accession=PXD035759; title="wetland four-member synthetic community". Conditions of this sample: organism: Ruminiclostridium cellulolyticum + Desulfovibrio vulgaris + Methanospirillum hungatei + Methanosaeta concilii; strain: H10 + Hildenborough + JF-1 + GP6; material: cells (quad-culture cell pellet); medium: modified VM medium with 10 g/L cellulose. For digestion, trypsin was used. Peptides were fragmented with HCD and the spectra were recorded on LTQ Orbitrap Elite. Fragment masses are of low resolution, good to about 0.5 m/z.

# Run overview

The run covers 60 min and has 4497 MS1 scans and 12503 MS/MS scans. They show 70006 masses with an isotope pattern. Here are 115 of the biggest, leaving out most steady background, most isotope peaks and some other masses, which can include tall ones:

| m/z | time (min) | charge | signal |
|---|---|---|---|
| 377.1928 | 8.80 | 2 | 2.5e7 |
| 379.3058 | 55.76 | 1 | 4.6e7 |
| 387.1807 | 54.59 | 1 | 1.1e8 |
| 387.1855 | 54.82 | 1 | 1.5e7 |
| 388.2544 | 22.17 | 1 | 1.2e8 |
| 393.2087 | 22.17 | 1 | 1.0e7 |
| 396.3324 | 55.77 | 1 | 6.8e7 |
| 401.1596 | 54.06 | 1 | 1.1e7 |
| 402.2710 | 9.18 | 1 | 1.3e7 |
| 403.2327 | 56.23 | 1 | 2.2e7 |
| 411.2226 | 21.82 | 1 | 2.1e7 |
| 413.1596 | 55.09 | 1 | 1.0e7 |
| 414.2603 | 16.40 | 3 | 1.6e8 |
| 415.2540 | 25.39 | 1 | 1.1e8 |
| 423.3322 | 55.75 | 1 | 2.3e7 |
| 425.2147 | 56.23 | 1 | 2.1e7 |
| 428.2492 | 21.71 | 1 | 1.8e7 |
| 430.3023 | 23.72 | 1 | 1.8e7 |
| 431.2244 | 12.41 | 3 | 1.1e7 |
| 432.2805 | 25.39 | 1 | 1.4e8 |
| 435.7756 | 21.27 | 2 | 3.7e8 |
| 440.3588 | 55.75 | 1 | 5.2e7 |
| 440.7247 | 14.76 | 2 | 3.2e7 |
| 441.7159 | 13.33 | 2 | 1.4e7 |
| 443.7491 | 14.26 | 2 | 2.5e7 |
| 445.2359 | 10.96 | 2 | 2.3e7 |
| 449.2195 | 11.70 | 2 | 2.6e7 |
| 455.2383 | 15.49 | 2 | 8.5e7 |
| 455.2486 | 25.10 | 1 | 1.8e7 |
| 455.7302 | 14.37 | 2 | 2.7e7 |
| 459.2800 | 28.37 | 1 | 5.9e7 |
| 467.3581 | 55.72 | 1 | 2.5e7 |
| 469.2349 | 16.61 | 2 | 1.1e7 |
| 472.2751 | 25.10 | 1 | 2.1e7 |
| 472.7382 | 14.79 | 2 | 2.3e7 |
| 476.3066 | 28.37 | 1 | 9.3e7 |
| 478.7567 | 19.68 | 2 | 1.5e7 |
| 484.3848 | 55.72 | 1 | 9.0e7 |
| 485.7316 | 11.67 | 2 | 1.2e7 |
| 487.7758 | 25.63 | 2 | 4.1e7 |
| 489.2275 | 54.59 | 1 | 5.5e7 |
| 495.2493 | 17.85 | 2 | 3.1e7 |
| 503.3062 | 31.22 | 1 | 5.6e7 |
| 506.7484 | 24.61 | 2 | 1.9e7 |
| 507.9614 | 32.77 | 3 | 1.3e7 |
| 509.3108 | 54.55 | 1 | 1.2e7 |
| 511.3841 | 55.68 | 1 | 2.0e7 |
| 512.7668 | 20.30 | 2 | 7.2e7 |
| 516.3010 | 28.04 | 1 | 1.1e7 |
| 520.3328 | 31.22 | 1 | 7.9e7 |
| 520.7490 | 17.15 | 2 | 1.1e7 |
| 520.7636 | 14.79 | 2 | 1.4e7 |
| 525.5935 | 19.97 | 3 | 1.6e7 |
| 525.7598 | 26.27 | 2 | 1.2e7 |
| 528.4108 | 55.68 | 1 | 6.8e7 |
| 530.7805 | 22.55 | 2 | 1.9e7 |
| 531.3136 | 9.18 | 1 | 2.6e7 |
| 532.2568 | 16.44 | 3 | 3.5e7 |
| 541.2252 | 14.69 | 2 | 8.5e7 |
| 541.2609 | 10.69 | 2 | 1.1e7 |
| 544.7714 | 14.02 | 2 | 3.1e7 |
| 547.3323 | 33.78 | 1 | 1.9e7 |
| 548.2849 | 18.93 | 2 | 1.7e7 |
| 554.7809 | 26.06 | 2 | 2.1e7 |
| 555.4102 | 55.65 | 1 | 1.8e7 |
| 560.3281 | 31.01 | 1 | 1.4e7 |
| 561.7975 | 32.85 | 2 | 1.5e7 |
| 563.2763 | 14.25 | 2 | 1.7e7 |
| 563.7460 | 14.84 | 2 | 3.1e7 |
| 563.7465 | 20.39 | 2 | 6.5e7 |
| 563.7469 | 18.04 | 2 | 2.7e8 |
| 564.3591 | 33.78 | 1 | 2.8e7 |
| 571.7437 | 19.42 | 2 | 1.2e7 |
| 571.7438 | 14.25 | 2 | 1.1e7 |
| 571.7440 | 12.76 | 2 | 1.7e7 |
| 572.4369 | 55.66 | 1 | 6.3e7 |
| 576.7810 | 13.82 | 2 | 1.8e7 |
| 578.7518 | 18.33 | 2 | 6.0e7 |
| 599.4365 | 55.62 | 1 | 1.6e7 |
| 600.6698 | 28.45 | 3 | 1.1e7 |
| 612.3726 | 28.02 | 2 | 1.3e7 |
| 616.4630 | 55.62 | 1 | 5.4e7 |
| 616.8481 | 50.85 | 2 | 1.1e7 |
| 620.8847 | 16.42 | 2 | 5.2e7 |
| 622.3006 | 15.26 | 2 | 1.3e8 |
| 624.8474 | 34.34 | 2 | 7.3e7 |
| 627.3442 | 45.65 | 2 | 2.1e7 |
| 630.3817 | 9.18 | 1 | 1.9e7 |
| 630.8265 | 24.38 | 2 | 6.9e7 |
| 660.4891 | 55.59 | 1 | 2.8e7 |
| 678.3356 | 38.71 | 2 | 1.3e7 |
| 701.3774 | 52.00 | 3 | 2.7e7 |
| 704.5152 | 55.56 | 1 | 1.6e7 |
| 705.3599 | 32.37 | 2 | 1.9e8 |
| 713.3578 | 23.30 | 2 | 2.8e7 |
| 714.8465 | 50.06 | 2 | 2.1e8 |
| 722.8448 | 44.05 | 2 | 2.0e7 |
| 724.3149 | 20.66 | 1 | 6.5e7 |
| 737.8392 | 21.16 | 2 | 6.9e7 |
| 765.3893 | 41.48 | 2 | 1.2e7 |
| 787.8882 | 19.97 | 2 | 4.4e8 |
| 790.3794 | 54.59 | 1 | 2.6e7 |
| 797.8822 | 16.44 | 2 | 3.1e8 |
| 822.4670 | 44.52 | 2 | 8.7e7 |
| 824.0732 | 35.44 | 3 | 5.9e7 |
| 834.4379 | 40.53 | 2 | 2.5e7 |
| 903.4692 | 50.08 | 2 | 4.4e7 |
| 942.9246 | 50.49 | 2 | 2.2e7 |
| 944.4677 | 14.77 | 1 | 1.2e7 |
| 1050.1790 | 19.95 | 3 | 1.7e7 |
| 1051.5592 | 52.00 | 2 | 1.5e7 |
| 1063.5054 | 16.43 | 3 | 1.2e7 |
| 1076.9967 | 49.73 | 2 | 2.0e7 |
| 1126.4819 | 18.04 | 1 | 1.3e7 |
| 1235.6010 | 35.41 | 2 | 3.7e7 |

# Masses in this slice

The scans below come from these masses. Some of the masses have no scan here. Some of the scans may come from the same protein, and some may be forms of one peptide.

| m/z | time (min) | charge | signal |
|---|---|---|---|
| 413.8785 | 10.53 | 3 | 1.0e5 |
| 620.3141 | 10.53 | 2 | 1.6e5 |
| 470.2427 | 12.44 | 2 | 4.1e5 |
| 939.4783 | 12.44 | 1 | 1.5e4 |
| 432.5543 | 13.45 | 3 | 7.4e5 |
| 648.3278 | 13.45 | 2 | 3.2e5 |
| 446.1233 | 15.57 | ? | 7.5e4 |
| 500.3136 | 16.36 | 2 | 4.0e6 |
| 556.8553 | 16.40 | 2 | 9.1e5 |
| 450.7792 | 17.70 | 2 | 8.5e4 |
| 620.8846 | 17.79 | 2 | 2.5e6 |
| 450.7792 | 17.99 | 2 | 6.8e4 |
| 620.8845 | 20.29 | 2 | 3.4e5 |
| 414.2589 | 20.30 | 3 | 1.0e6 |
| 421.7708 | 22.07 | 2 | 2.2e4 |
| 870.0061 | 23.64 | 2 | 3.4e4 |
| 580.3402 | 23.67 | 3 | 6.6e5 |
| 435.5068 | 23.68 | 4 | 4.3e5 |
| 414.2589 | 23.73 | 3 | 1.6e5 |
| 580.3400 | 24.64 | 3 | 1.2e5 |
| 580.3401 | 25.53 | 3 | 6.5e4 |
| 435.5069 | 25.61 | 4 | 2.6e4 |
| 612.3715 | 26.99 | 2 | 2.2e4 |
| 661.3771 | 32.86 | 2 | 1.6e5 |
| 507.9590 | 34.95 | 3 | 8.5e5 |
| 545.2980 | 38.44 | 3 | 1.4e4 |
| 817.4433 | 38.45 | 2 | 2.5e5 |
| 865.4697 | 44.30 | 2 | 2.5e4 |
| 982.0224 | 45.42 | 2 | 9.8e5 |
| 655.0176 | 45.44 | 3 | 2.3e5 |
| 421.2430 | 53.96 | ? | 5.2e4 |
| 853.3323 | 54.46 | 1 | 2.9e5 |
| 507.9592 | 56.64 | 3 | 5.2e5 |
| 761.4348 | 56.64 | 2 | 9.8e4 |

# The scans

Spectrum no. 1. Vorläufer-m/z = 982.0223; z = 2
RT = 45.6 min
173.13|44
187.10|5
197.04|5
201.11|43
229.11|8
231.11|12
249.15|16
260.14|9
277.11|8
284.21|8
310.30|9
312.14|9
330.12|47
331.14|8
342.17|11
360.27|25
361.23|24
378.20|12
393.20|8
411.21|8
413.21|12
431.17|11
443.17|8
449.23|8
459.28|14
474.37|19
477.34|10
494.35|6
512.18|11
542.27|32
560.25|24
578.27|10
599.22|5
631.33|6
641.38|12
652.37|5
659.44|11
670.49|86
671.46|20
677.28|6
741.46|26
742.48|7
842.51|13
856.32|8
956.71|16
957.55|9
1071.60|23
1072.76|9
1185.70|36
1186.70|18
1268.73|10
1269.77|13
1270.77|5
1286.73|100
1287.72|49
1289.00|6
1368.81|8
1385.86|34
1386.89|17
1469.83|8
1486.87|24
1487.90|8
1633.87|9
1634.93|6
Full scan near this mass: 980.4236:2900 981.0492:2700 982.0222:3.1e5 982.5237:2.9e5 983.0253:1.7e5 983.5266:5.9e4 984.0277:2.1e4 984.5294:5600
Interpreted peaks:
mz,ion
173.13,a2
201.11,b2
260.14,y2
312.14,b3-18
330.12,b3
361.23,y3
449.23,a4
459.28,b4-18
474.37,y4
477.34,b4
560.25,b5-18
578.27,b5
652.37,y6-18
659.44,b6-18
670.49,y6
671.46,y6 isotope
677.28,b6
741.46,y7
742.48,y7 isotope
842.51,y8
956.71,y9
957.55,y9 isotope
1071.60,y10
1072.76,y10 isotope
1185.70,y11
1186.70,y11 isotope
1268.73,y12-18
1269.77,y12-17
1270.77,y12-17 isotope
1286.73,y12
1287.72,y12 isotope
1368.81,y13-17
1385.86,y13
1386.89,y13 isotope
1469.83,y14-17
1486.87,y14
1487.90,y14 isotope
1633.87,y15
1634.93,y15 isotope
Assignment: TVEFTVTNDNTAPVLTLK, near certain
Source protein: SLH domain-containing protein (Ccel_3398, B8I1Q1)

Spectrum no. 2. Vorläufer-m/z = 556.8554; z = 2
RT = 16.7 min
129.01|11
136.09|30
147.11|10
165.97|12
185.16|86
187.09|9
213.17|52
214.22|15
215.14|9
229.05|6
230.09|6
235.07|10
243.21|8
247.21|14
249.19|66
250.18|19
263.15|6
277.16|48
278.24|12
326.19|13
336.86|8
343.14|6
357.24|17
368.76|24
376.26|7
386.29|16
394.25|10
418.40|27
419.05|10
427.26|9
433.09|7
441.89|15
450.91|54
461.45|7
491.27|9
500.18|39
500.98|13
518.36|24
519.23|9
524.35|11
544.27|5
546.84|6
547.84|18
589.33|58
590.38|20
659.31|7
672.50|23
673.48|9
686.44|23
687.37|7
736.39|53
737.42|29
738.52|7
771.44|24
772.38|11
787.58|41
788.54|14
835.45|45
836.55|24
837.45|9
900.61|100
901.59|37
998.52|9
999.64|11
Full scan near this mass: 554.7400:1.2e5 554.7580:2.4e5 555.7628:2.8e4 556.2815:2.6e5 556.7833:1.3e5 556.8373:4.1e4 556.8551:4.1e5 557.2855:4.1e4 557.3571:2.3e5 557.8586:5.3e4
Interpreted peaks:
mz,ion
147.11,y1
185.16,a2
213.17,b2
243.21,y2-17
326.19,b3
357.24,y3
394.25,y7^2
427.26,b4
450.91,y8^2
500.18,y9^2
547.84,precursor-18^2
686.44,y6
687.37,y6 isotope
787.58,y7
788.54,y7 isotope
835.45,b8-18
900.61,y8
901.59,y8 isotope
999.64,y9
Assignment: IVLTSNKPLK, near certain
Source protein: SLH domain-containing protein (Ccel_3398, B8I1Q1)

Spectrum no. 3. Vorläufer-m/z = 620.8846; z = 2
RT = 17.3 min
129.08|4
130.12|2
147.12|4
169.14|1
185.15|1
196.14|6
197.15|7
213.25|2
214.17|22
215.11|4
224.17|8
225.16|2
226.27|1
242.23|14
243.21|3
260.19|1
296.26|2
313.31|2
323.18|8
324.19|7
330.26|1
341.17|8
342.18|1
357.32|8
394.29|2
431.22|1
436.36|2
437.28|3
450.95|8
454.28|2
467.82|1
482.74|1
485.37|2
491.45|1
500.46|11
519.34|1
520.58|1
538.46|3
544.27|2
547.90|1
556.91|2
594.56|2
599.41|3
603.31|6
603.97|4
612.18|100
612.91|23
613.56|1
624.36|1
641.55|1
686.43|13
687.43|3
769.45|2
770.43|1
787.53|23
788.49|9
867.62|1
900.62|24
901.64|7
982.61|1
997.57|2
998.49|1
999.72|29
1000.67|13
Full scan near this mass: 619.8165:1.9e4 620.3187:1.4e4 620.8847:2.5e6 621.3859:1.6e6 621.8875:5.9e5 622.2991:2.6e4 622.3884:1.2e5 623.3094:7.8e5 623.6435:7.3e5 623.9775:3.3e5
Relative to scan 2, the neutral mass is about 128.06 Da heavier. The peaks in common include that scan's y1, y3, y6, y7, y8, y8^2, y9 and y9^2. Moved by the same mass: that scan's b2 to 341.17 (b3 here).
Interpreted peaks:
mz,ion
129.08,y1-18
147.12,y1
214.17,a2
224.17,b2-18
242.23,b2
323.18,b3-18
341.17,b3
357.32,y3
437.28,b4-17
450.95,y8^2
485.37,y4
500.46,y9^2
538.46,b5-17
556.91,y10^2
599.41,y5
612.18,precursor-18^2
686.43,y6
687.43,y6 isotope
787.53,y7
788.49,y7 isotope
900.62,y8
901.64,y8 isotope
999.72,y9
1000.67,y9 isotope
Assignment: QIVLTSNKPLK, near certain
Source protein: SLH domain-containing protein (Ccel_3398, B8I1Q1)

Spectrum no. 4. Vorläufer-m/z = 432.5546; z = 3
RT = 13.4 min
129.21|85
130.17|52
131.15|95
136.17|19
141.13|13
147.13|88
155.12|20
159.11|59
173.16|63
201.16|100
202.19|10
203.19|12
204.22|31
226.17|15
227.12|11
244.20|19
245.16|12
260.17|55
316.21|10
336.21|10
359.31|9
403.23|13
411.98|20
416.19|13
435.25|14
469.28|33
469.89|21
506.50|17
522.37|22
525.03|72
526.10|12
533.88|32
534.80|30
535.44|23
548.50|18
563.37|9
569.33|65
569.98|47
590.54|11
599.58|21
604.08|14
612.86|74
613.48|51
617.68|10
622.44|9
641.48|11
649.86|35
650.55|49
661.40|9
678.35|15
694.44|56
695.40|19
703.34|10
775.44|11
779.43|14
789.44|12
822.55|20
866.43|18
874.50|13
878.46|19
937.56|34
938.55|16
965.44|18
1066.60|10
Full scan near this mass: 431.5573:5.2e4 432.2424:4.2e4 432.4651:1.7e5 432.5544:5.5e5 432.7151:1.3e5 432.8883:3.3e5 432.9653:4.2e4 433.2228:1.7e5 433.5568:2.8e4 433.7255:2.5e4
Interpreted peaks:
mz,ion
129.21,y1-18
131.15,a2
136.17,immonium Y
141.13,b2-18
147.13,y1
159.11,b2
260.17,y2
359.31,y3
411.98,y7^2
469.28,y8^2 or b9^2
522.37,y4
533.88,y9^2
569.33,y10^2
612.86,y11^2
694.44,y6
695.40,y6 isotope
822.55,y7
937.56,y8
938.55,y8 isotope
1066.60,y9
Assignment: ASAEDKGN[+0.9840]YVIK, very likely
Source protein: SLH domain-containing protein (Ccel_3398, B8I1Q1)

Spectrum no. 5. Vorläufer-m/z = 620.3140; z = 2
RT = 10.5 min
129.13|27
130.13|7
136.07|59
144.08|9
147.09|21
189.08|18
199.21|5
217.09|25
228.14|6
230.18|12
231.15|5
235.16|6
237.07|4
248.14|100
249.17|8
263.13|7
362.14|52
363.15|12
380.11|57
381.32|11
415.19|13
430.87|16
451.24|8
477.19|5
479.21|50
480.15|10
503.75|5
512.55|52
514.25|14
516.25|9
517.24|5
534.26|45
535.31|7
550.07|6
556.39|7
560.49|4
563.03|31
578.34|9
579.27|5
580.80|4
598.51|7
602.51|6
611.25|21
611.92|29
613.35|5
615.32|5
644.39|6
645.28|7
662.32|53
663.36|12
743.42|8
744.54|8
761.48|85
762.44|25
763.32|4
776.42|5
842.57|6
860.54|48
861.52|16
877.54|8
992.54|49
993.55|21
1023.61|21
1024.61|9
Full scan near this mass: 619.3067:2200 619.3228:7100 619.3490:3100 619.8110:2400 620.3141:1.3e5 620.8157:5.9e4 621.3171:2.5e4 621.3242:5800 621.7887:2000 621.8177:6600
Interpreted peaks:
mz,ion
129.13,y1-18
136.07,immonium Y
147.09,y1
189.08,a2
199.21,b2-18
217.09,b2
230.18,y2-18
248.14,y2
362.14,b3-18
363.15,y3
380.11,b3
430.87,y8^2
451.24,a4
477.19,y4
479.21,b4
480.15,b4 isotope
512.55,y9^2
516.25,y5-18
534.26,y5
535.31,y5 isotope
563.03,y10^2
578.34,b5
579.27,b5 isotope
611.25,precursor-18^2
644.39,y6-18
645.28,y6-17
662.32,y6
663.36,y6 isotope
743.42,y7-18
761.48,y7
762.44,y7 isotope
842.57,y8-18
860.54,y8
861.52,y8 isotope
877.54,b8
992.54,b9
993.55,b9 isotope
1023.61,y9
1024.61,y9 isotope
Assignment: DTYVVKGNDTK, near certain
Source protein: SLH domain-containing protein (Ccel_3398, B8I1Q1)

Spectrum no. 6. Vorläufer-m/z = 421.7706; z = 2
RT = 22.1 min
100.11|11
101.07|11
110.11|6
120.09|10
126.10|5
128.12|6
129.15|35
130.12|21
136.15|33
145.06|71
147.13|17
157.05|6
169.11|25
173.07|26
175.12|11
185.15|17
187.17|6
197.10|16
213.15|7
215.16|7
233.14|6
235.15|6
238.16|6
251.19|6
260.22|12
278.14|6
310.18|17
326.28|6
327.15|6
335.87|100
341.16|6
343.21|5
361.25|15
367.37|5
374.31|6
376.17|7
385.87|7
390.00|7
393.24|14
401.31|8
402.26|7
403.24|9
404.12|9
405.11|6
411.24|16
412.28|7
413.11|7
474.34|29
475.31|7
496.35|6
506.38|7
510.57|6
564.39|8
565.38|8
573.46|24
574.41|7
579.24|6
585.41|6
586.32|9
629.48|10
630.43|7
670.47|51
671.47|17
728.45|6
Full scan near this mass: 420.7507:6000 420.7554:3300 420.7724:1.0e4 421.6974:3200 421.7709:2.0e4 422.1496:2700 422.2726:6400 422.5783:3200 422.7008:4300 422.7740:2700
Against scan 1, the neutral mass is about 1120.50 Da lighter. Shared peaks include that scan's y2, y3, y4 and y6.
Interpreted peaks:
mz,ion
129.15,y1-18
145.06,a2
147.13,y1
173.07,b2
260.22,y2
335.87,y6^2
343.21,y3-18
361.25,y3
474.34,y4
475.31,y4 isotope
565.38,b6-18
573.46,y5
574.41,y5 isotope
670.47,y6
671.47,y6 isotope
Assignment: TAPVLTLK, near certain
Source protein: SLH domain-containing protein (Ccel_3398, B8I1Q1)

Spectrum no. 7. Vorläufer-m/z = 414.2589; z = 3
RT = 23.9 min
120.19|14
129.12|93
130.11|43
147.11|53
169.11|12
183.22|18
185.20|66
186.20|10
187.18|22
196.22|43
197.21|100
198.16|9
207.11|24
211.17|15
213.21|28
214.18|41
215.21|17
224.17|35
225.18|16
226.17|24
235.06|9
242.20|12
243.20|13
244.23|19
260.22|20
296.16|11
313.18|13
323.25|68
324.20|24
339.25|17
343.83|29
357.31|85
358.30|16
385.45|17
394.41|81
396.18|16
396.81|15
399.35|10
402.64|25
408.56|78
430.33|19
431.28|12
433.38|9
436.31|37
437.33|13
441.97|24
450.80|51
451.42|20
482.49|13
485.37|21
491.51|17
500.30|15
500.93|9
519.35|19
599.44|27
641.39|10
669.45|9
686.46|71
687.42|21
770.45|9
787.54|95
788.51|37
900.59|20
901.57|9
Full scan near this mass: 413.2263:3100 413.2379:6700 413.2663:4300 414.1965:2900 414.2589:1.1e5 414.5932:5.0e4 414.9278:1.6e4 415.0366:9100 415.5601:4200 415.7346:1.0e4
The same neutral mass as scan 3, in a different charge state, but 7 min later. Shared peaks include that scan's y3, y4, y5, y6, y7, y8, y8^2 and y9^2.
Interpreted peaks:
mz,ion
129.12,y1-18
147.11,y1
214.18,a2
224.17,b2-18
242.20,b2
243.20,y2-17 or y4^2
260.22,y2
323.25,b3-18
339.25,y3-18
343.83,y6^2
357.31,y3
358.30,y3 isotope
394.41,y7^2
408.56,precursor-18^3
436.31,b4-18
450.80,y8^2
482.49,b9-18^2
485.37,y4
491.51,b9^2 or y9-18^2
500.30,y9^2
599.44,y5
669.45,y6-17
686.46,y6
687.42,y6 isotope
770.45,y7-17
787.54,y7
788.51,y7 isotope
900.59,y8
901.57,y8 isotope
Assignment: QIVLTSNKPLK, near certain
Source protein: SLH domain-containing protein (Ccel_3398, B8I1Q1)

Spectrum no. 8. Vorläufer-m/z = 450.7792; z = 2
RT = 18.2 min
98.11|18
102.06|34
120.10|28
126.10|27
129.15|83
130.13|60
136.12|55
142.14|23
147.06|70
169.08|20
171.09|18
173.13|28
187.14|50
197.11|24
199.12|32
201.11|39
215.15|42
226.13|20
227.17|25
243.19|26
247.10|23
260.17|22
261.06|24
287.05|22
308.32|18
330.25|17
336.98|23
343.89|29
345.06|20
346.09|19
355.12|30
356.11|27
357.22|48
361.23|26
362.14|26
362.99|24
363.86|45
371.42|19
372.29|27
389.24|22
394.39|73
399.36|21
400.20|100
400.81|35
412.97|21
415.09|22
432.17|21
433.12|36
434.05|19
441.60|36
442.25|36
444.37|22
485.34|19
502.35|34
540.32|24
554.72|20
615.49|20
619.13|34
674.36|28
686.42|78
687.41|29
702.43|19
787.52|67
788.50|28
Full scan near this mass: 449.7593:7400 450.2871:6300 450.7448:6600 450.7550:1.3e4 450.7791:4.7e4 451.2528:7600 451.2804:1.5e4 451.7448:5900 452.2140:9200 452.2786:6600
Against scan 2, this peptide measures about 212.15 Da lighter. The peaks in common include that scan's y1, y3, y6, y7 and y7^2. Moved by the same mass: scan 2's b4 to 215.15 (b2 here).
Interpreted peaks:
mz,ion
129.15,y1-18
147.06,y1
187.14,a2
197.11,b2-18
215.15,b2
243.19,y2-17 or y4^2
260.17,y2
343.89,y6^2
357.22,y3
394.39,y7^2
441.60,precursor-18^2
485.34,y4
686.42,y6
687.41,y6 isotope
787.52,y7
788.50,y7 isotope
Assignment: LTSNKPLK, near certain
Source protein: SLH domain-containing protein (Ccel_3398, B8I1Q1)

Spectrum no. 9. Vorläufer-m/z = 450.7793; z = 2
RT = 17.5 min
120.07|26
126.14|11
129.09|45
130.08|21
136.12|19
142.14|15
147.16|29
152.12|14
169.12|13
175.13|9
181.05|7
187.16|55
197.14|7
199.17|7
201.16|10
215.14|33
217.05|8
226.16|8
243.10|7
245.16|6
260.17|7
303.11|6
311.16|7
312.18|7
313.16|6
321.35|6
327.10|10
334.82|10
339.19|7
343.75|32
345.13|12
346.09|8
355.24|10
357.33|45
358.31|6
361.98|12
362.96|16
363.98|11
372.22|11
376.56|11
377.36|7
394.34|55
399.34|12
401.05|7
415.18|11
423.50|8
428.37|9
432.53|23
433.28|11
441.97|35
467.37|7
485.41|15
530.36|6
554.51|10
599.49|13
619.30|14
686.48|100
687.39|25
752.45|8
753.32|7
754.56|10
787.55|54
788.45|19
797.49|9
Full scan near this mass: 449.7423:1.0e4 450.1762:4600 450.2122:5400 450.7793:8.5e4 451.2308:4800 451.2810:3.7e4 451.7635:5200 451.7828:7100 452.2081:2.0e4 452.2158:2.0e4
The same precursor as scan 8. Shared peaks include scan 8's y1, y2, y3, y4, y6, y6^2, y7 and y7^2.
Interpreted peaks:
mz,ion
129.09,y1-18
147.16,y1
187.16,a2
197.14,b2-18
215.14,b2
260.17,y2
343.75,y6^2
357.33,y3
358.31,y3 isotope
394.34,y7^2
399.34,b4-17
441.97,precursor-18^2
467.37,y4-18
485.41,y4
599.49,y5
686.48,y6
687.39,y6 isotope
754.56,b7
787.55,y7
788.45,y7 isotope
Assignment: LTSNKPLK, near certain
Source protein: SLH domain-containing protein (Ccel_3398, B8I1Q1)

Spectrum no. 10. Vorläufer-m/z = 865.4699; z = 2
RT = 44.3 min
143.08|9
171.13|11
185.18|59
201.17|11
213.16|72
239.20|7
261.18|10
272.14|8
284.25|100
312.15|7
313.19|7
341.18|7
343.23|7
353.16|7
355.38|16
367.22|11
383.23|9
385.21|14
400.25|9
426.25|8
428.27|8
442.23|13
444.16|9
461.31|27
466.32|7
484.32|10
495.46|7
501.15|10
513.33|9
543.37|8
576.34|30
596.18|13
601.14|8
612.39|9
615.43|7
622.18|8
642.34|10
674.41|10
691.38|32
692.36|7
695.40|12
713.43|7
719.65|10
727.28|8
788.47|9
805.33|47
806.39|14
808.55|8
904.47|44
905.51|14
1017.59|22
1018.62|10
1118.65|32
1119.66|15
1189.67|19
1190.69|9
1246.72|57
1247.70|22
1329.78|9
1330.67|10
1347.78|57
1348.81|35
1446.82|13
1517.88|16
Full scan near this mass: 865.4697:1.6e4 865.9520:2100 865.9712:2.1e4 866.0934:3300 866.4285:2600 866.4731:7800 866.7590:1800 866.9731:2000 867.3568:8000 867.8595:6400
Interpreted peaks:
mz,ion
185.18,a2
213.16,b2
261.18,y2
284.25,b3
355.38,a4
383.23,b4
461.31,y4
466.32,b5-18
484.32,b5
513.33,a6
576.34,y5
612.39,b7
674.41,y6-17 or y13^2
691.38,y6
692.36,y6 isotope
695.40,b8-18
713.43,b8
788.47,y7-17
805.33,y7
806.39,y7 isotope
808.55,b9-18
904.47,y8
905.51,y8 isotope
1017.59,y9
1018.62,y9 isotope
1118.65,y10
1119.66,y10 isotope
1189.67,y11
1190.69,y11 isotope
1246.72,y12
1247.70,y12 isotope
1329.78,y13-18
1330.67,y13-17
1347.78,y13
1348.81,y13 isotope
1446.82,y14
1517.88,y15
Assignment: VIAVTGATLVNDDSLNK, near certain
Source protein: SLH domain-containing protein (Ccel_3398, B8I1Q1)

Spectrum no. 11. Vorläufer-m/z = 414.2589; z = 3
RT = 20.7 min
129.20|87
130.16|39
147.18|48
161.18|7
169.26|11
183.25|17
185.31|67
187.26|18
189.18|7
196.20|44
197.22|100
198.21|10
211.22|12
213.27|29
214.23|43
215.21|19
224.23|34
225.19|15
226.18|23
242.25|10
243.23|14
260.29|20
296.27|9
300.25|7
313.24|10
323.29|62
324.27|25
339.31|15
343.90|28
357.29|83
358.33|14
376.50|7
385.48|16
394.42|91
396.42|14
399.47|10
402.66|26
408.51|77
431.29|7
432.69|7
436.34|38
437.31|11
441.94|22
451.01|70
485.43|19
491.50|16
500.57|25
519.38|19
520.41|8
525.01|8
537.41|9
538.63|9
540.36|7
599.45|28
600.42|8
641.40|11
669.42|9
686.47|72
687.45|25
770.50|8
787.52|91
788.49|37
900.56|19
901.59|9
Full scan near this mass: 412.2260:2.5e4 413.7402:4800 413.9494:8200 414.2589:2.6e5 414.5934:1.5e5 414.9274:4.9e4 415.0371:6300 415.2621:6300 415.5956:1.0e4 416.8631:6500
Same precursor as scan 7, but 3 min earlier. The peaks in common include scan 7's y5, y6, y6^2, y7, y7^2, y8, y8^2 and y9^2.
Interpreted peaks:
mz,ion
129.20,y1-18
147.18,y1
214.23,a2
224.23,b2-18
242.25,b2 or y2-18
243.23,y2-17 or y4^2
260.29,y2
300.25,y5^2
313.24,a3
323.29,b3-18
339.31,y3-18
343.90,y6^2
357.29,y3
358.33,y3 isotope
394.42,y7^2
408.51,precursor-18^3
436.34,b4-18
441.94,y8-18^2
451.01,y8^2
485.43,y4
491.50,b9^2 or y9-18^2
500.57,y9^2
537.41,b5-18
599.45,y5
600.42,y5 isotope
669.42,y6-17
686.47,y6
687.45,y6 isotope
770.50,y7-17
787.52,y7
788.49,y7 isotope
900.56,y8
901.59,y8 isotope
Assignment: QIVLTSNKPLK, near certain
Source protein: SLH domain-containing protein (Ccel_3398, B8I1Q1)

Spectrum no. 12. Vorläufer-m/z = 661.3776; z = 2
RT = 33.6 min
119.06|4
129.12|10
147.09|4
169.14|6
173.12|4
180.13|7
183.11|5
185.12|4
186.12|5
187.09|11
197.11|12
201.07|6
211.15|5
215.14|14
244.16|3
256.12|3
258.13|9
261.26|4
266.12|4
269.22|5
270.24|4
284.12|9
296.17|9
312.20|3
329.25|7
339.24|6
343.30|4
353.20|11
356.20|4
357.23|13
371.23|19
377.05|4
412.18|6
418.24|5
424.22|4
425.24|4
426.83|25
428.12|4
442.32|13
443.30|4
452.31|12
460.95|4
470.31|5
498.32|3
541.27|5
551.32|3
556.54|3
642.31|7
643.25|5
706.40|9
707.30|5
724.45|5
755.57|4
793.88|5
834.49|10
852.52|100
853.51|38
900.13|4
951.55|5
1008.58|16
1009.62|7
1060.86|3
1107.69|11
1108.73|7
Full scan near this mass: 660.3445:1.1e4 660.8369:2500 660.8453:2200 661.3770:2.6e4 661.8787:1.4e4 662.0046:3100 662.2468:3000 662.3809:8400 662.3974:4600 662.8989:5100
Interpreted peaks:
mz,ion
129.12,y1-18
147.09,y1
187.09,a2
197.11,b2-18
215.14,b2
266.12,y2-18
284.12,y2
296.17,b3-18
343.30,a4
353.20,b4-18
371.23,b4
412.18,y4
426.83,y8^2
442.32,a5
452.31,b5-18
470.31,b5
541.27,y5
642.31,y6
834.49,y8-18
852.52,y8
853.51,y8 isotope
951.55,y9
1008.58,y10
1009.62,y10 isotope
1107.69,y11
1108.73,y11 isotope
Assignment: LTVGVPLTEGAHK, near certain
Source protein: SLH domain-containing protein (Ccel_3398, B8I1Q1)

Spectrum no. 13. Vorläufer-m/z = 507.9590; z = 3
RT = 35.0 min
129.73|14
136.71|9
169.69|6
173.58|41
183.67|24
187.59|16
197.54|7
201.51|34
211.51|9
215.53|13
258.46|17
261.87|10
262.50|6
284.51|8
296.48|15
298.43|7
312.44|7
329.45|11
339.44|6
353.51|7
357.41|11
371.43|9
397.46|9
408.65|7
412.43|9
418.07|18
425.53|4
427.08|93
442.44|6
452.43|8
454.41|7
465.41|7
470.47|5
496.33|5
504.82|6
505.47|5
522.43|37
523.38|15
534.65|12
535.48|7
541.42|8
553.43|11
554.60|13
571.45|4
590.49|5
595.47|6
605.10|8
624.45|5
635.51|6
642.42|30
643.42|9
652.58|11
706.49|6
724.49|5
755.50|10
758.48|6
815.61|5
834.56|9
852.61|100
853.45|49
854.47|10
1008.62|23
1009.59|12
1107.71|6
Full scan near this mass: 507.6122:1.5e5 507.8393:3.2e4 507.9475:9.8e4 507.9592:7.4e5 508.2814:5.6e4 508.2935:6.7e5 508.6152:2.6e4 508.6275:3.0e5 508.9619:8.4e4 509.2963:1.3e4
Compared with scan 12, the neutral mass is about 200.11 Da heavier. The peaks in common include scan 12's y4, y5, y6, y8, y8^2, y10 and y11. Moved by the same mass: that scan's b4 to 571.45 (b6 here).
Interpreted peaks:
mz,ion
412.43,y4
427.08,y8^2
504.82,y10^2
541.42,y5
553.43,b6-18
554.60,y11^2
571.45,b6
605.10,y12^2
624.45,y6-18
642.42,y6
643.42,y6 isotope
652.58,y13-18^2 or b7-18
755.50,y7
834.56,y8-18
852.61,y8
853.45,y8 isotope
1008.62,y10
1009.59,y10 isotope
1107.71,y11
Assignment: VTLTVGVPLTEGAHK, near certain
Source protein: SLH domain-containing protein (Ccel_3398, B8I1Q1)

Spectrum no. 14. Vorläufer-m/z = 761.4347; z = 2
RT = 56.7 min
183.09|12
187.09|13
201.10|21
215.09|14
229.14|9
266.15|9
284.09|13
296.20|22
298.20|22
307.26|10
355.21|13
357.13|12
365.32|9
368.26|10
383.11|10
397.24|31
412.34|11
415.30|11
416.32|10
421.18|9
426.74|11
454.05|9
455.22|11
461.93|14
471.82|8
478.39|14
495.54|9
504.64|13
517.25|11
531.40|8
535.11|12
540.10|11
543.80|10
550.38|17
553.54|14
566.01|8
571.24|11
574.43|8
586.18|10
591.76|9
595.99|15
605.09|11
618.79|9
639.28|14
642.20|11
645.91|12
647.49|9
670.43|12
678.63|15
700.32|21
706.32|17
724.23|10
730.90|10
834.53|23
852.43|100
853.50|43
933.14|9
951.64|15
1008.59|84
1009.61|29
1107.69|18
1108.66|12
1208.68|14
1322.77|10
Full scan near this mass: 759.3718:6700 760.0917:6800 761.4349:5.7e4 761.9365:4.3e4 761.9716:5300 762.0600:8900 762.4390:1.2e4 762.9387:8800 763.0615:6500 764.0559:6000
Same neutral mass as scan 13, at another charge, but 22 min later. The peaks in common include scan 13's b6, y4, y6, y8, y8^2, y10, y11 and y12^2.
Interpreted peaks:
mz,ion
183.09,b2-18
201.10,b2
266.15,y2-18
284.09,y2
296.20,b3-18
355.21,y3
397.24,b4-18
412.34,y4
415.30,b4
426.74,y8^2
571.24,b6
605.09,y12^2
642.20,y6
670.43,b7
852.43,y8
853.50,y8 isotope
951.64,y9
1008.59,y10
1009.61,y10 isotope
1107.69,y11
1108.66,y11 isotope
1208.68,y12
Assignment: VTLTVGVPLTEGAHK, near certain
Source protein: SLH domain-containing protein (Ccel_3398, B8I1Q1)

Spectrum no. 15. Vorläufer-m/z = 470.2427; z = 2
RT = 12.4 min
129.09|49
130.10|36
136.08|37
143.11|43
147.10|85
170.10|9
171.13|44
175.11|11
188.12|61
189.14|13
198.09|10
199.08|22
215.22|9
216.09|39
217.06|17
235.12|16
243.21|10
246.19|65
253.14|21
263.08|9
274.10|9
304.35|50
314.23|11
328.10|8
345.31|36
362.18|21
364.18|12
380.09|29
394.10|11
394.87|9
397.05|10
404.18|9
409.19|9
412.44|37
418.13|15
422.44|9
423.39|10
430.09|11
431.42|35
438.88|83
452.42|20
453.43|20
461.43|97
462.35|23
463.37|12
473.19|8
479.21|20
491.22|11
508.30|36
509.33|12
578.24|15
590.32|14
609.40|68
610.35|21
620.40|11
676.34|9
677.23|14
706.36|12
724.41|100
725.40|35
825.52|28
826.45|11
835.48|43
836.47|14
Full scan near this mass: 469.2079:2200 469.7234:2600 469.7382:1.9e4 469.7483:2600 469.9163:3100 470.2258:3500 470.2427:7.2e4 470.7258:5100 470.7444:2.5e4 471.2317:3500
Interpreted peaks:
mz,ion
129.09,y1-18
136.08,immonium Y
147.10,y1
188.12,a2
198.09,b2-18
199.08,b2-17
216.09,b2
246.19,y2
345.31,y3
404.18,a4 or y7-18^2
461.43,precursor-18^2
508.30,y4
509.33,y4 isotope
578.24,b5-17
609.40,y5
610.35,y5 isotope
676.34,b6-18
706.36,y6-18
724.41,y6
725.40,y6 isotope
825.52,y7
826.45,y7 isotope
Assignment: NTDTYVVK, near certain
Source protein: SLH domain-containing protein (Ccel_3398, B8I1Q1)

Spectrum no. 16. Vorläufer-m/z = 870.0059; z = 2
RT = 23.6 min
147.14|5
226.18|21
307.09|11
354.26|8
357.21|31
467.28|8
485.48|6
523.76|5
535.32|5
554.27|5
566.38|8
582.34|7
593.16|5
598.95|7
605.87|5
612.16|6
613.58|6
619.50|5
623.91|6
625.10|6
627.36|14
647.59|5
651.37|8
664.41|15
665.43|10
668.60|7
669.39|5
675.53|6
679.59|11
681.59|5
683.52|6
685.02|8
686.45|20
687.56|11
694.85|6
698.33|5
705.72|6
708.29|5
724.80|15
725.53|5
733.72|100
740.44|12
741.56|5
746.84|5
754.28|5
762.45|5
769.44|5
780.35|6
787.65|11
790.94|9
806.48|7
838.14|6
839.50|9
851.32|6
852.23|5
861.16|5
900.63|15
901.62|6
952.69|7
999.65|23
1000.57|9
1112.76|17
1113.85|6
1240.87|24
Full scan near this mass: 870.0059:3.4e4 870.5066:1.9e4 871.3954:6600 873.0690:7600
Compared with scan 7, the neutral mass is about 498.24 Da heavier. Recurring here: that scan's y1, y3, y4, y6, y7 and y8. Shifted by that mass: scan 7's b2 to 740.44 (b7 here).
Interpreted peaks:
mz,ion
147.14,y1
357.21,y3
467.28,y4-18
485.48,y4
582.34,y5-17
627.36,b6
685.02,y12^2
686.45,y6
687.56,y6 isotope
733.72,y13^2
740.44,b7
741.56,b7 isotope
769.44,y7-18
787.65,y7
790.94,y14^2
839.50,b8
861.16,precursor-18^2
900.63,y8
901.62,y8 isotope
952.69,b9
999.65,y9
1000.57,y9 isotope
1112.76,y10
1113.85,y10 isotope
1240.87,y11
Assignment: SADPKQIVLTSNKPLK, near certain
Source protein: SLH domain-containing protein (Ccel_3398, B8I1Q1)

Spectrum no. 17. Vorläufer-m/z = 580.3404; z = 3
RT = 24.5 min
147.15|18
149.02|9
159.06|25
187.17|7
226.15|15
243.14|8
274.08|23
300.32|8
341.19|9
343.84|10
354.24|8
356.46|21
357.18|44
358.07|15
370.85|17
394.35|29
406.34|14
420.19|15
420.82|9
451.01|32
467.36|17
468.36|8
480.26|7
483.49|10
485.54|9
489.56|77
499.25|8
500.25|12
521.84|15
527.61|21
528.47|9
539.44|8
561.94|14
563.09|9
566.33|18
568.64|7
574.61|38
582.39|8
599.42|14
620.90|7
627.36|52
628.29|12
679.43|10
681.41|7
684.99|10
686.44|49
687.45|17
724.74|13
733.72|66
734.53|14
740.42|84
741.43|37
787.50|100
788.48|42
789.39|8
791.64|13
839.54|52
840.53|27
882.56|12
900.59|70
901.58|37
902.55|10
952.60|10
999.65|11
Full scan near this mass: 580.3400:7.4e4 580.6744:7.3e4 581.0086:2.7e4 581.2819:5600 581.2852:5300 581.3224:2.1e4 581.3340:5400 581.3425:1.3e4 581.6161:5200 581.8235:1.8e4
Same neutral mass as scan 16, at another charge. The peaks in common include scan 16's y1, y3, y6, y7, y8, y9, y12^2 and y13^2.
Interpreted peaks:
mz,ion
147.15,y1
159.06,b2
243.14,y2-17 or y4^2
274.08,b3
300.32,y5^2
343.84,y6^2
357.18,y3
358.07,y3 isotope
370.85,b7^2
394.35,y7^2
420.19,b8^2
451.01,y8^2
467.36,y4-18
489.56,y13^3
499.25,b5
500.25,y9^2
527.61,b10^2
561.94,b11-18^2
574.61,precursor-18^3
582.39,y5-17
599.42,y5
620.90,y11^2
627.36,b6
628.29,b6 isotope
684.99,y12^2
686.44,y6
687.45,y6 isotope
733.72,y13^2
740.42,b7 or b14^2
787.50,y7
788.48,y7 isotope
839.54,b8
840.53,b8 isotope
882.56,y8-18
900.59,y8
901.58,y8 isotope
952.60,b9
999.65,y9
Assignment: SADPKQIVLTSNKPLK, near certain
Source protein: SLH domain-containing protein (Ccel_3398, B8I1Q1)

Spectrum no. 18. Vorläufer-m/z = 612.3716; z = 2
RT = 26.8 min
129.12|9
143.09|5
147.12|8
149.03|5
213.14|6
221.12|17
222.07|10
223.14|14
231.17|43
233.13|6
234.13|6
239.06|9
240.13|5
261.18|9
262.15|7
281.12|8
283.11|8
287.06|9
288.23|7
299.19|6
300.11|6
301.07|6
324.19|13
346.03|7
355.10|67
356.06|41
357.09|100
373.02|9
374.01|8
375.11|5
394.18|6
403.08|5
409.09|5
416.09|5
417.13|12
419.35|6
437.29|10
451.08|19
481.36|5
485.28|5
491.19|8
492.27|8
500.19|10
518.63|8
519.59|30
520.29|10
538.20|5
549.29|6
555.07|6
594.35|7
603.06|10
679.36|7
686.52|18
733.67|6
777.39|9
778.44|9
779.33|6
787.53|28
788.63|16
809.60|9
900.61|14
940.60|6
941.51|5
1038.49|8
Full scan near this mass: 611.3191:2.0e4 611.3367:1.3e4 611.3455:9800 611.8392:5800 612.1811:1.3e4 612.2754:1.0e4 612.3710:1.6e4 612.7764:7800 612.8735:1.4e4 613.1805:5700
Relative to scan 3, this peptide measures about 17.03 Da lighter. Recurring here: that scan's y1, y3, y4, y6, y7, y8 and y8^2. Shifted by that mass: scan 3's b3 to 324.19.
Interpreted peaks:
mz,ion
129.12,y1-18
147.12,y1
324.19,b3
357.09,y3
419.35,b4-18
437.29,b4
451.08,y8^2
485.28,y4
520.29,b5-18
686.52,y6
787.53,y7
788.63,y7 isotope
900.61,y8
Assignment: [-17.0265]-QIVLTSNKPLK, near certain
Source protein: SLH domain-containing protein (Ccel_3398, B8I1Q1)

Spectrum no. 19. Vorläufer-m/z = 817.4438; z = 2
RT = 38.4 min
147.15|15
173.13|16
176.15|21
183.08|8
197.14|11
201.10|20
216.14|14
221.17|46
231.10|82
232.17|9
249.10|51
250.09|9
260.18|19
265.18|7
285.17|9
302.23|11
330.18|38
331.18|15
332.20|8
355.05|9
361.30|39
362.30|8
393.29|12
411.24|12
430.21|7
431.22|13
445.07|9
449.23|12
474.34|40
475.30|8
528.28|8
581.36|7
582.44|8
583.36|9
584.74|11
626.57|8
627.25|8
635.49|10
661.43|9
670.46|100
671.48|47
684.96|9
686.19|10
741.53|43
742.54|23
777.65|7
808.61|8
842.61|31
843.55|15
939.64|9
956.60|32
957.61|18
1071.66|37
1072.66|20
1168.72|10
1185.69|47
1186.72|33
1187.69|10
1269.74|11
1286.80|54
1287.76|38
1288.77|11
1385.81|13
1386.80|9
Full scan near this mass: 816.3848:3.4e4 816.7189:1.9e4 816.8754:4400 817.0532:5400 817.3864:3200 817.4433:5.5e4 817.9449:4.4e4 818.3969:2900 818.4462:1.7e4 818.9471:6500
Relative to scan 1, the neutral mass is about 329.16 Da lighter. Shared peaks include scan 1's y6, y7, y8, y9, y10, y11, y12 and y13. Moved by the same mass: scan 1's b5 to 249.10 (b2 here).
Interpreted peaks:
mz,ion
147.15,y1
221.17,a2
231.10,b2-18
249.10,b2
260.18,y2
330.18,b3-18
361.30,y3
362.30,y3 isotope
431.22,b4-18
449.23,b4
474.34,y4
475.30,y4 isotope
661.43,b6-17
670.46,y6
671.48,y6 isotope
741.53,y7
742.54,y7 isotope
808.61,precursor-18^2
842.61,y8
843.55,y8 isotope
939.64,y9-17
956.60,y9
957.61,y9 isotope
1071.66,y10
1072.66,y10 isotope
1168.72,y11-17
1185.69,y11
1186.72,y11 isotope
1269.74,y12-17
1286.80,y12
1287.76,y12 isotope
1385.81,y13
1386.80,y13 isotope
Assignment: FTVTNDNTAPVLTLK, near certain
Source protein: SLH domain-containing protein (Ccel_3398, B8I1Q1)

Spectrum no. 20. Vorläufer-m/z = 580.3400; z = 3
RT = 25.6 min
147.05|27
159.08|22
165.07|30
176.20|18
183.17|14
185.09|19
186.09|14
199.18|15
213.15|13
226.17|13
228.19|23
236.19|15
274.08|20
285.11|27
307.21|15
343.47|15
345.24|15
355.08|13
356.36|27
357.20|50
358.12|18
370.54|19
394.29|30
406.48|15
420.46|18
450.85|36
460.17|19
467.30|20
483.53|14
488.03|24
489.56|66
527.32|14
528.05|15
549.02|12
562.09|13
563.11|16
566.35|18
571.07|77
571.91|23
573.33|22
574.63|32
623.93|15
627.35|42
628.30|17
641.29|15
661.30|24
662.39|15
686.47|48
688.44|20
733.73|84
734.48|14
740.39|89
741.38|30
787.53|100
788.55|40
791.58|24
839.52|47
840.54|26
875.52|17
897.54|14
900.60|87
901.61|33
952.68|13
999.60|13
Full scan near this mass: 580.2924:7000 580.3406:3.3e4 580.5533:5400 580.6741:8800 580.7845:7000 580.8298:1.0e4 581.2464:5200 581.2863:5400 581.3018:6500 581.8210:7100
The same neutral mass as scan 16, in a different charge state, but 2 min later. The peaks in common include that scan's b9, y1, y3, y6, y7, y8, y9 and y13^2.
Interpreted peaks:
mz,ion
147.05,y1
159.08,b2
274.08,b3
357.20,y3
358.12,y3 isotope
394.29,y7^2
420.46,b8^2
450.85,y8^2
489.56,y13^3
527.32,b10^2
571.07,b11^2
574.63,precursor-18^3
627.35,b6
628.30,b6 isotope
686.47,y6
733.73,y13^2
740.39,b7
741.38,b7 isotope
787.53,y7
788.55,y7 isotope
839.52,b8
840.54,b8 isotope
900.60,y8
901.61,y8 isotope
952.68,b9
999.60,y9
Assignment: SADPKQIVLTSNKPLK, near certain
Source protein: SLH domain-containing protein (Ccel_3398, B8I1Q1)

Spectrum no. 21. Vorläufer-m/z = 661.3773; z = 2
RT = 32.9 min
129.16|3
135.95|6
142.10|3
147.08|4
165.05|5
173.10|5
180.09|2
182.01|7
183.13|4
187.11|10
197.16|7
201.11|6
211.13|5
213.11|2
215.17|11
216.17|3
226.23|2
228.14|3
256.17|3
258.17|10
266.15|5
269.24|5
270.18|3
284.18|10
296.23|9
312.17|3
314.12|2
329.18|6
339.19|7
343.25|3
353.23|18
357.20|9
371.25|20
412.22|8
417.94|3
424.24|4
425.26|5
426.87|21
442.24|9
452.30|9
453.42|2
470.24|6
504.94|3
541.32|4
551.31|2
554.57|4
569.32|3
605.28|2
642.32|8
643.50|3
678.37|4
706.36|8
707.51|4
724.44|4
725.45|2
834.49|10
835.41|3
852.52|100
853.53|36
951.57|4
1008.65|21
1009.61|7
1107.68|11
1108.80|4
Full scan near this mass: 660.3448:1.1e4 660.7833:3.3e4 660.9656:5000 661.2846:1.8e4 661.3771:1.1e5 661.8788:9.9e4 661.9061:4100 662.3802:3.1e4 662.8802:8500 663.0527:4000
Same precursor as scan 12. The peaks in common include that scan's y4, y5, y6, y8, y8^2, y9, y10 and y11.
Interpreted peaks:
mz,ion
129.16,y1-18
147.08,y1
187.11,a2
197.16,b2-18
215.17,b2
266.15,y2-18
284.18,y2
296.23,b3-18
314.12,b3
343.25,a4
353.23,b4-18
371.25,b4
412.22,y4
426.87,y8^2
442.24,a5
452.30,b5-18
453.42,b5-18 isotope
470.24,b5
504.94,y10^2
541.32,y5
642.32,y6
643.50,y6 isotope
834.49,y8-18
852.52,y8
853.53,y8 isotope
951.57,y9
1008.65,y10
1009.61,y10 isotope
1107.68,y11
1108.80,y11 isotope
Assignment: LTVGVPLTEGAHK, near certain
Source protein: SLH domain-containing protein (Ccel_3398, B8I1Q1)

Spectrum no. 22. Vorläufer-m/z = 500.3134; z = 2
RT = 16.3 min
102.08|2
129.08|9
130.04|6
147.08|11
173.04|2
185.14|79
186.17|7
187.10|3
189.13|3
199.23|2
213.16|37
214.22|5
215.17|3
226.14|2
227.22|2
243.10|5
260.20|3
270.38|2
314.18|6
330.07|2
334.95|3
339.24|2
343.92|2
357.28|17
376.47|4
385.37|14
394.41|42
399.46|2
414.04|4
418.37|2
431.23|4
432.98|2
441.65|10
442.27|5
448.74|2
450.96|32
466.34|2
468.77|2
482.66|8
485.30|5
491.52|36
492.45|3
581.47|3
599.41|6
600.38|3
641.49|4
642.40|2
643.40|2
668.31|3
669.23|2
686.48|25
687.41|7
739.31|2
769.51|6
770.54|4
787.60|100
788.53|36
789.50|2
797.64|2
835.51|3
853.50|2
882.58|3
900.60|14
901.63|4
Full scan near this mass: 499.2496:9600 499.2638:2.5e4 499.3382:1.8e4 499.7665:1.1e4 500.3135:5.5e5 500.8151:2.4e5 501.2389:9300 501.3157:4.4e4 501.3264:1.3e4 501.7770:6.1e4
Against scan 9, this peptide measures about 99.07 Da heavier. Shared peaks include that scan's y1, y2, y3, y4, y5, y6, y7 and y7^2. Moved by the same mass: that scan's b2 to 314.18 (b3 here), b7 to 853.50 (b8 here).
Interpreted peaks:
mz,ion
129.08,y1-18
147.08,y1
185.14,a2
213.16,b2
260.20,y2
314.18,b3
339.24,y3-18
357.28,y3
385.37,y7-18^2
394.41,y7^2
441.65,y8-18^2
450.96,y8^2
485.30,y4
491.52,precursor-18^2
599.41,y5
600.38,y5 isotope
643.40,b6
686.48,y6
687.41,y6 isotope
769.51,y7-18
787.60,y7
788.53,y7 isotope
835.51,b8-18
853.50,b8
882.58,y8-18
900.60,y8
901.63,y8 isotope
Assignment: VLTSNKPLK, near certain
Source protein: SLH domain-containing protein (Ccel_3398, B8I1Q1)

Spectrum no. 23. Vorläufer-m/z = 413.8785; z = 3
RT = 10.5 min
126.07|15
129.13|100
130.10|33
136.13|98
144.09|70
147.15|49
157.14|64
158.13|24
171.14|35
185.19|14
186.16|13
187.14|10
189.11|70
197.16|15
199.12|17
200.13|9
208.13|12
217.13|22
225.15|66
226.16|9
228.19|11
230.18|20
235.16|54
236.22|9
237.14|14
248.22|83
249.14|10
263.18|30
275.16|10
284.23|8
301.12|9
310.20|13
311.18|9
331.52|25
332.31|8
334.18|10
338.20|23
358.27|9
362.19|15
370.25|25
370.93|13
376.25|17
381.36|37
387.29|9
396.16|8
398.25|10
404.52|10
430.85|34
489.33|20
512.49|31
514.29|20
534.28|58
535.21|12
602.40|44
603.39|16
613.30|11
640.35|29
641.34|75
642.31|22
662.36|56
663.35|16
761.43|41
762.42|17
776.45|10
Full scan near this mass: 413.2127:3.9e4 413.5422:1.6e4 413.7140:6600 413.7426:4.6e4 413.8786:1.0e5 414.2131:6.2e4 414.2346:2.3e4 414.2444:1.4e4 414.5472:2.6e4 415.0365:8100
The same neutral mass as scan 5, in a different charge state and at about the same time. Recurring here: scan 5's b2, y1, y2, y5, y6, y7, y8^2 and y9^2.
Interpreted peaks:
mz,ion
129.13,y1-18
136.13,immonium Y
147.15,y1
189.11,a2
199.12,b2-18
217.13,b2
230.18,y2-18
248.22,y2
362.19,b3-18
381.36,y7^2
430.85,y8^2
512.49,y9^2
534.28,y5
535.21,y5 isotope
662.36,y6
663.35,y6 isotope
761.43,y7
762.42,y7 isotope
Assignment: DTYVVKGNDTK, near certain
Source protein: SLH domain-containing protein (Ccel_3398, B8I1Q1)

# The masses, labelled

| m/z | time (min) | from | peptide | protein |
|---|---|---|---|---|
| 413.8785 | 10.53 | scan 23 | DTYVVKGNDTK | SLH domain-containing protein (B8I1Q1) |
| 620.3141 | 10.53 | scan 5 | DTYVVKGNDTK | SLH domain-containing protein (B8I1Q1) |
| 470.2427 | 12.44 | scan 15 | NTDTYVVK | SLH domain-containing protein (B8I1Q1) |
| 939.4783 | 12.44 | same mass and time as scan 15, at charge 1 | NTDTYVVK | SLH domain-containing protein (B8I1Q1) |
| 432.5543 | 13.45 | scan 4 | ASAEDKGN[+0.9840]YVIK | SLH domain-containing protein (B8I1Q1) |
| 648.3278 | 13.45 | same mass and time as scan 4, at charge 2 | ASAEDKGN[+0.9840]YVIK | SLH domain-containing protein (B8I1Q1) |
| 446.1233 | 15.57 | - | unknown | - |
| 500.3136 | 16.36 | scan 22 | VLTSNKPLK | SLH domain-containing protein (B8I1Q1) |
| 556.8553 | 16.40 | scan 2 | IVLTSNKPLK | SLH domain-containing protein (B8I1Q1) |
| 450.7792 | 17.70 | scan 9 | LTSNKPLK | SLH domain-containing protein (B8I1Q1) |
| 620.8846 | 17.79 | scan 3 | QIVLTSNKPLK | SLH domain-containing protein (B8I1Q1) |
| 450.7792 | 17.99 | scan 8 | LTSNKPLK | SLH domain-containing protein (B8I1Q1) |
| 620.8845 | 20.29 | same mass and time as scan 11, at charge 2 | QIVLTSNKPLK | SLH domain-containing protein (B8I1Q1) |
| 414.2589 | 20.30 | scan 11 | QIVLTSNKPLK | SLH domain-containing protein (B8I1Q1) |
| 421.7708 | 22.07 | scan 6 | TAPVLTLK | SLH domain-containing protein (B8I1Q1) |
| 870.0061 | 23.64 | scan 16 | SADPKQIVLTSNKPLK | SLH domain-containing protein (B8I1Q1) |
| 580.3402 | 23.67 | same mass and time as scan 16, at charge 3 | SADPKQIVLTSNKPLK | SLH domain-containing protein (B8I1Q1) |
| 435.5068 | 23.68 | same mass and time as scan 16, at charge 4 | SADPKQIVLTSNKPLK | SLH domain-containing protein (B8I1Q1) |
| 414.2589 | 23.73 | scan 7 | QIVLTSNKPLK | SLH domain-containing protein (B8I1Q1) |
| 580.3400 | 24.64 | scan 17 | SADPKQIVLTSNKPLK | SLH domain-containing protein (B8I1Q1) |
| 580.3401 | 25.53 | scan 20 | SADPKQIVLTSNKPLK | SLH domain-containing protein (B8I1Q1) |
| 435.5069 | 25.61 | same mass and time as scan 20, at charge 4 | SADPKQIVLTSNKPLK | SLH domain-containing protein (B8I1Q1) |
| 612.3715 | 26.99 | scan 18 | [-17.0265]-QIVLTSNKPLK | SLH domain-containing protein (B8I1Q1) |
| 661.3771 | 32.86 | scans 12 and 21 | LTVGVPLTEGAHK | SLH domain-containing protein (B8I1Q1) |
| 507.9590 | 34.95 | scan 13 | VTLTVGVPLTEGAHK | SLH domain-containing protein (B8I1Q1) |
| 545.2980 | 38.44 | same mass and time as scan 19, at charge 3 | FTVTNDNTAPVLTLK | SLH domain-containing protein (B8I1Q1) |
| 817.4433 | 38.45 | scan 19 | FTVTNDNTAPVLTLK | SLH domain-containing protein (B8I1Q1) |
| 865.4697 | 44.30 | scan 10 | VIAVTGATLVNDDSLNK | SLH domain-containing protein (B8I1Q1) |
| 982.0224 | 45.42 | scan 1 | TVEFTVTNDNTAPVLTLK | SLH domain-containing protein (B8I1Q1) |
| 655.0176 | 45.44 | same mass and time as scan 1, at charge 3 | TVEFTVTNDNTAPVLTLK | SLH domain-containing protein (B8I1Q1) |
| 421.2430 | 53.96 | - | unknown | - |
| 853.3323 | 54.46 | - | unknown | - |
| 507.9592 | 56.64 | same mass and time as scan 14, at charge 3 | VTLTVGVPLTEGAHK | SLH domain-containing protein (B8I1Q1) |
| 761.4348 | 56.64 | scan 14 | VTLTVGVPLTEGAHK | SLH domain-containing protein (B8I1Q1) |

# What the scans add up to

- Scans 1, 2, 3, 4, 5, 6, 7, 8, 9, 10, 11, 12, 13, 14, 15, 16, 17, 18, 19, 20, 21, 22 and 23: 14 peptides of SLH domain-containing protein (Ccel_3398, B8I1Q1). These scans cover residues 379-393, 414-447, 463-475, 570-581 and 587-603 of its 974 residues.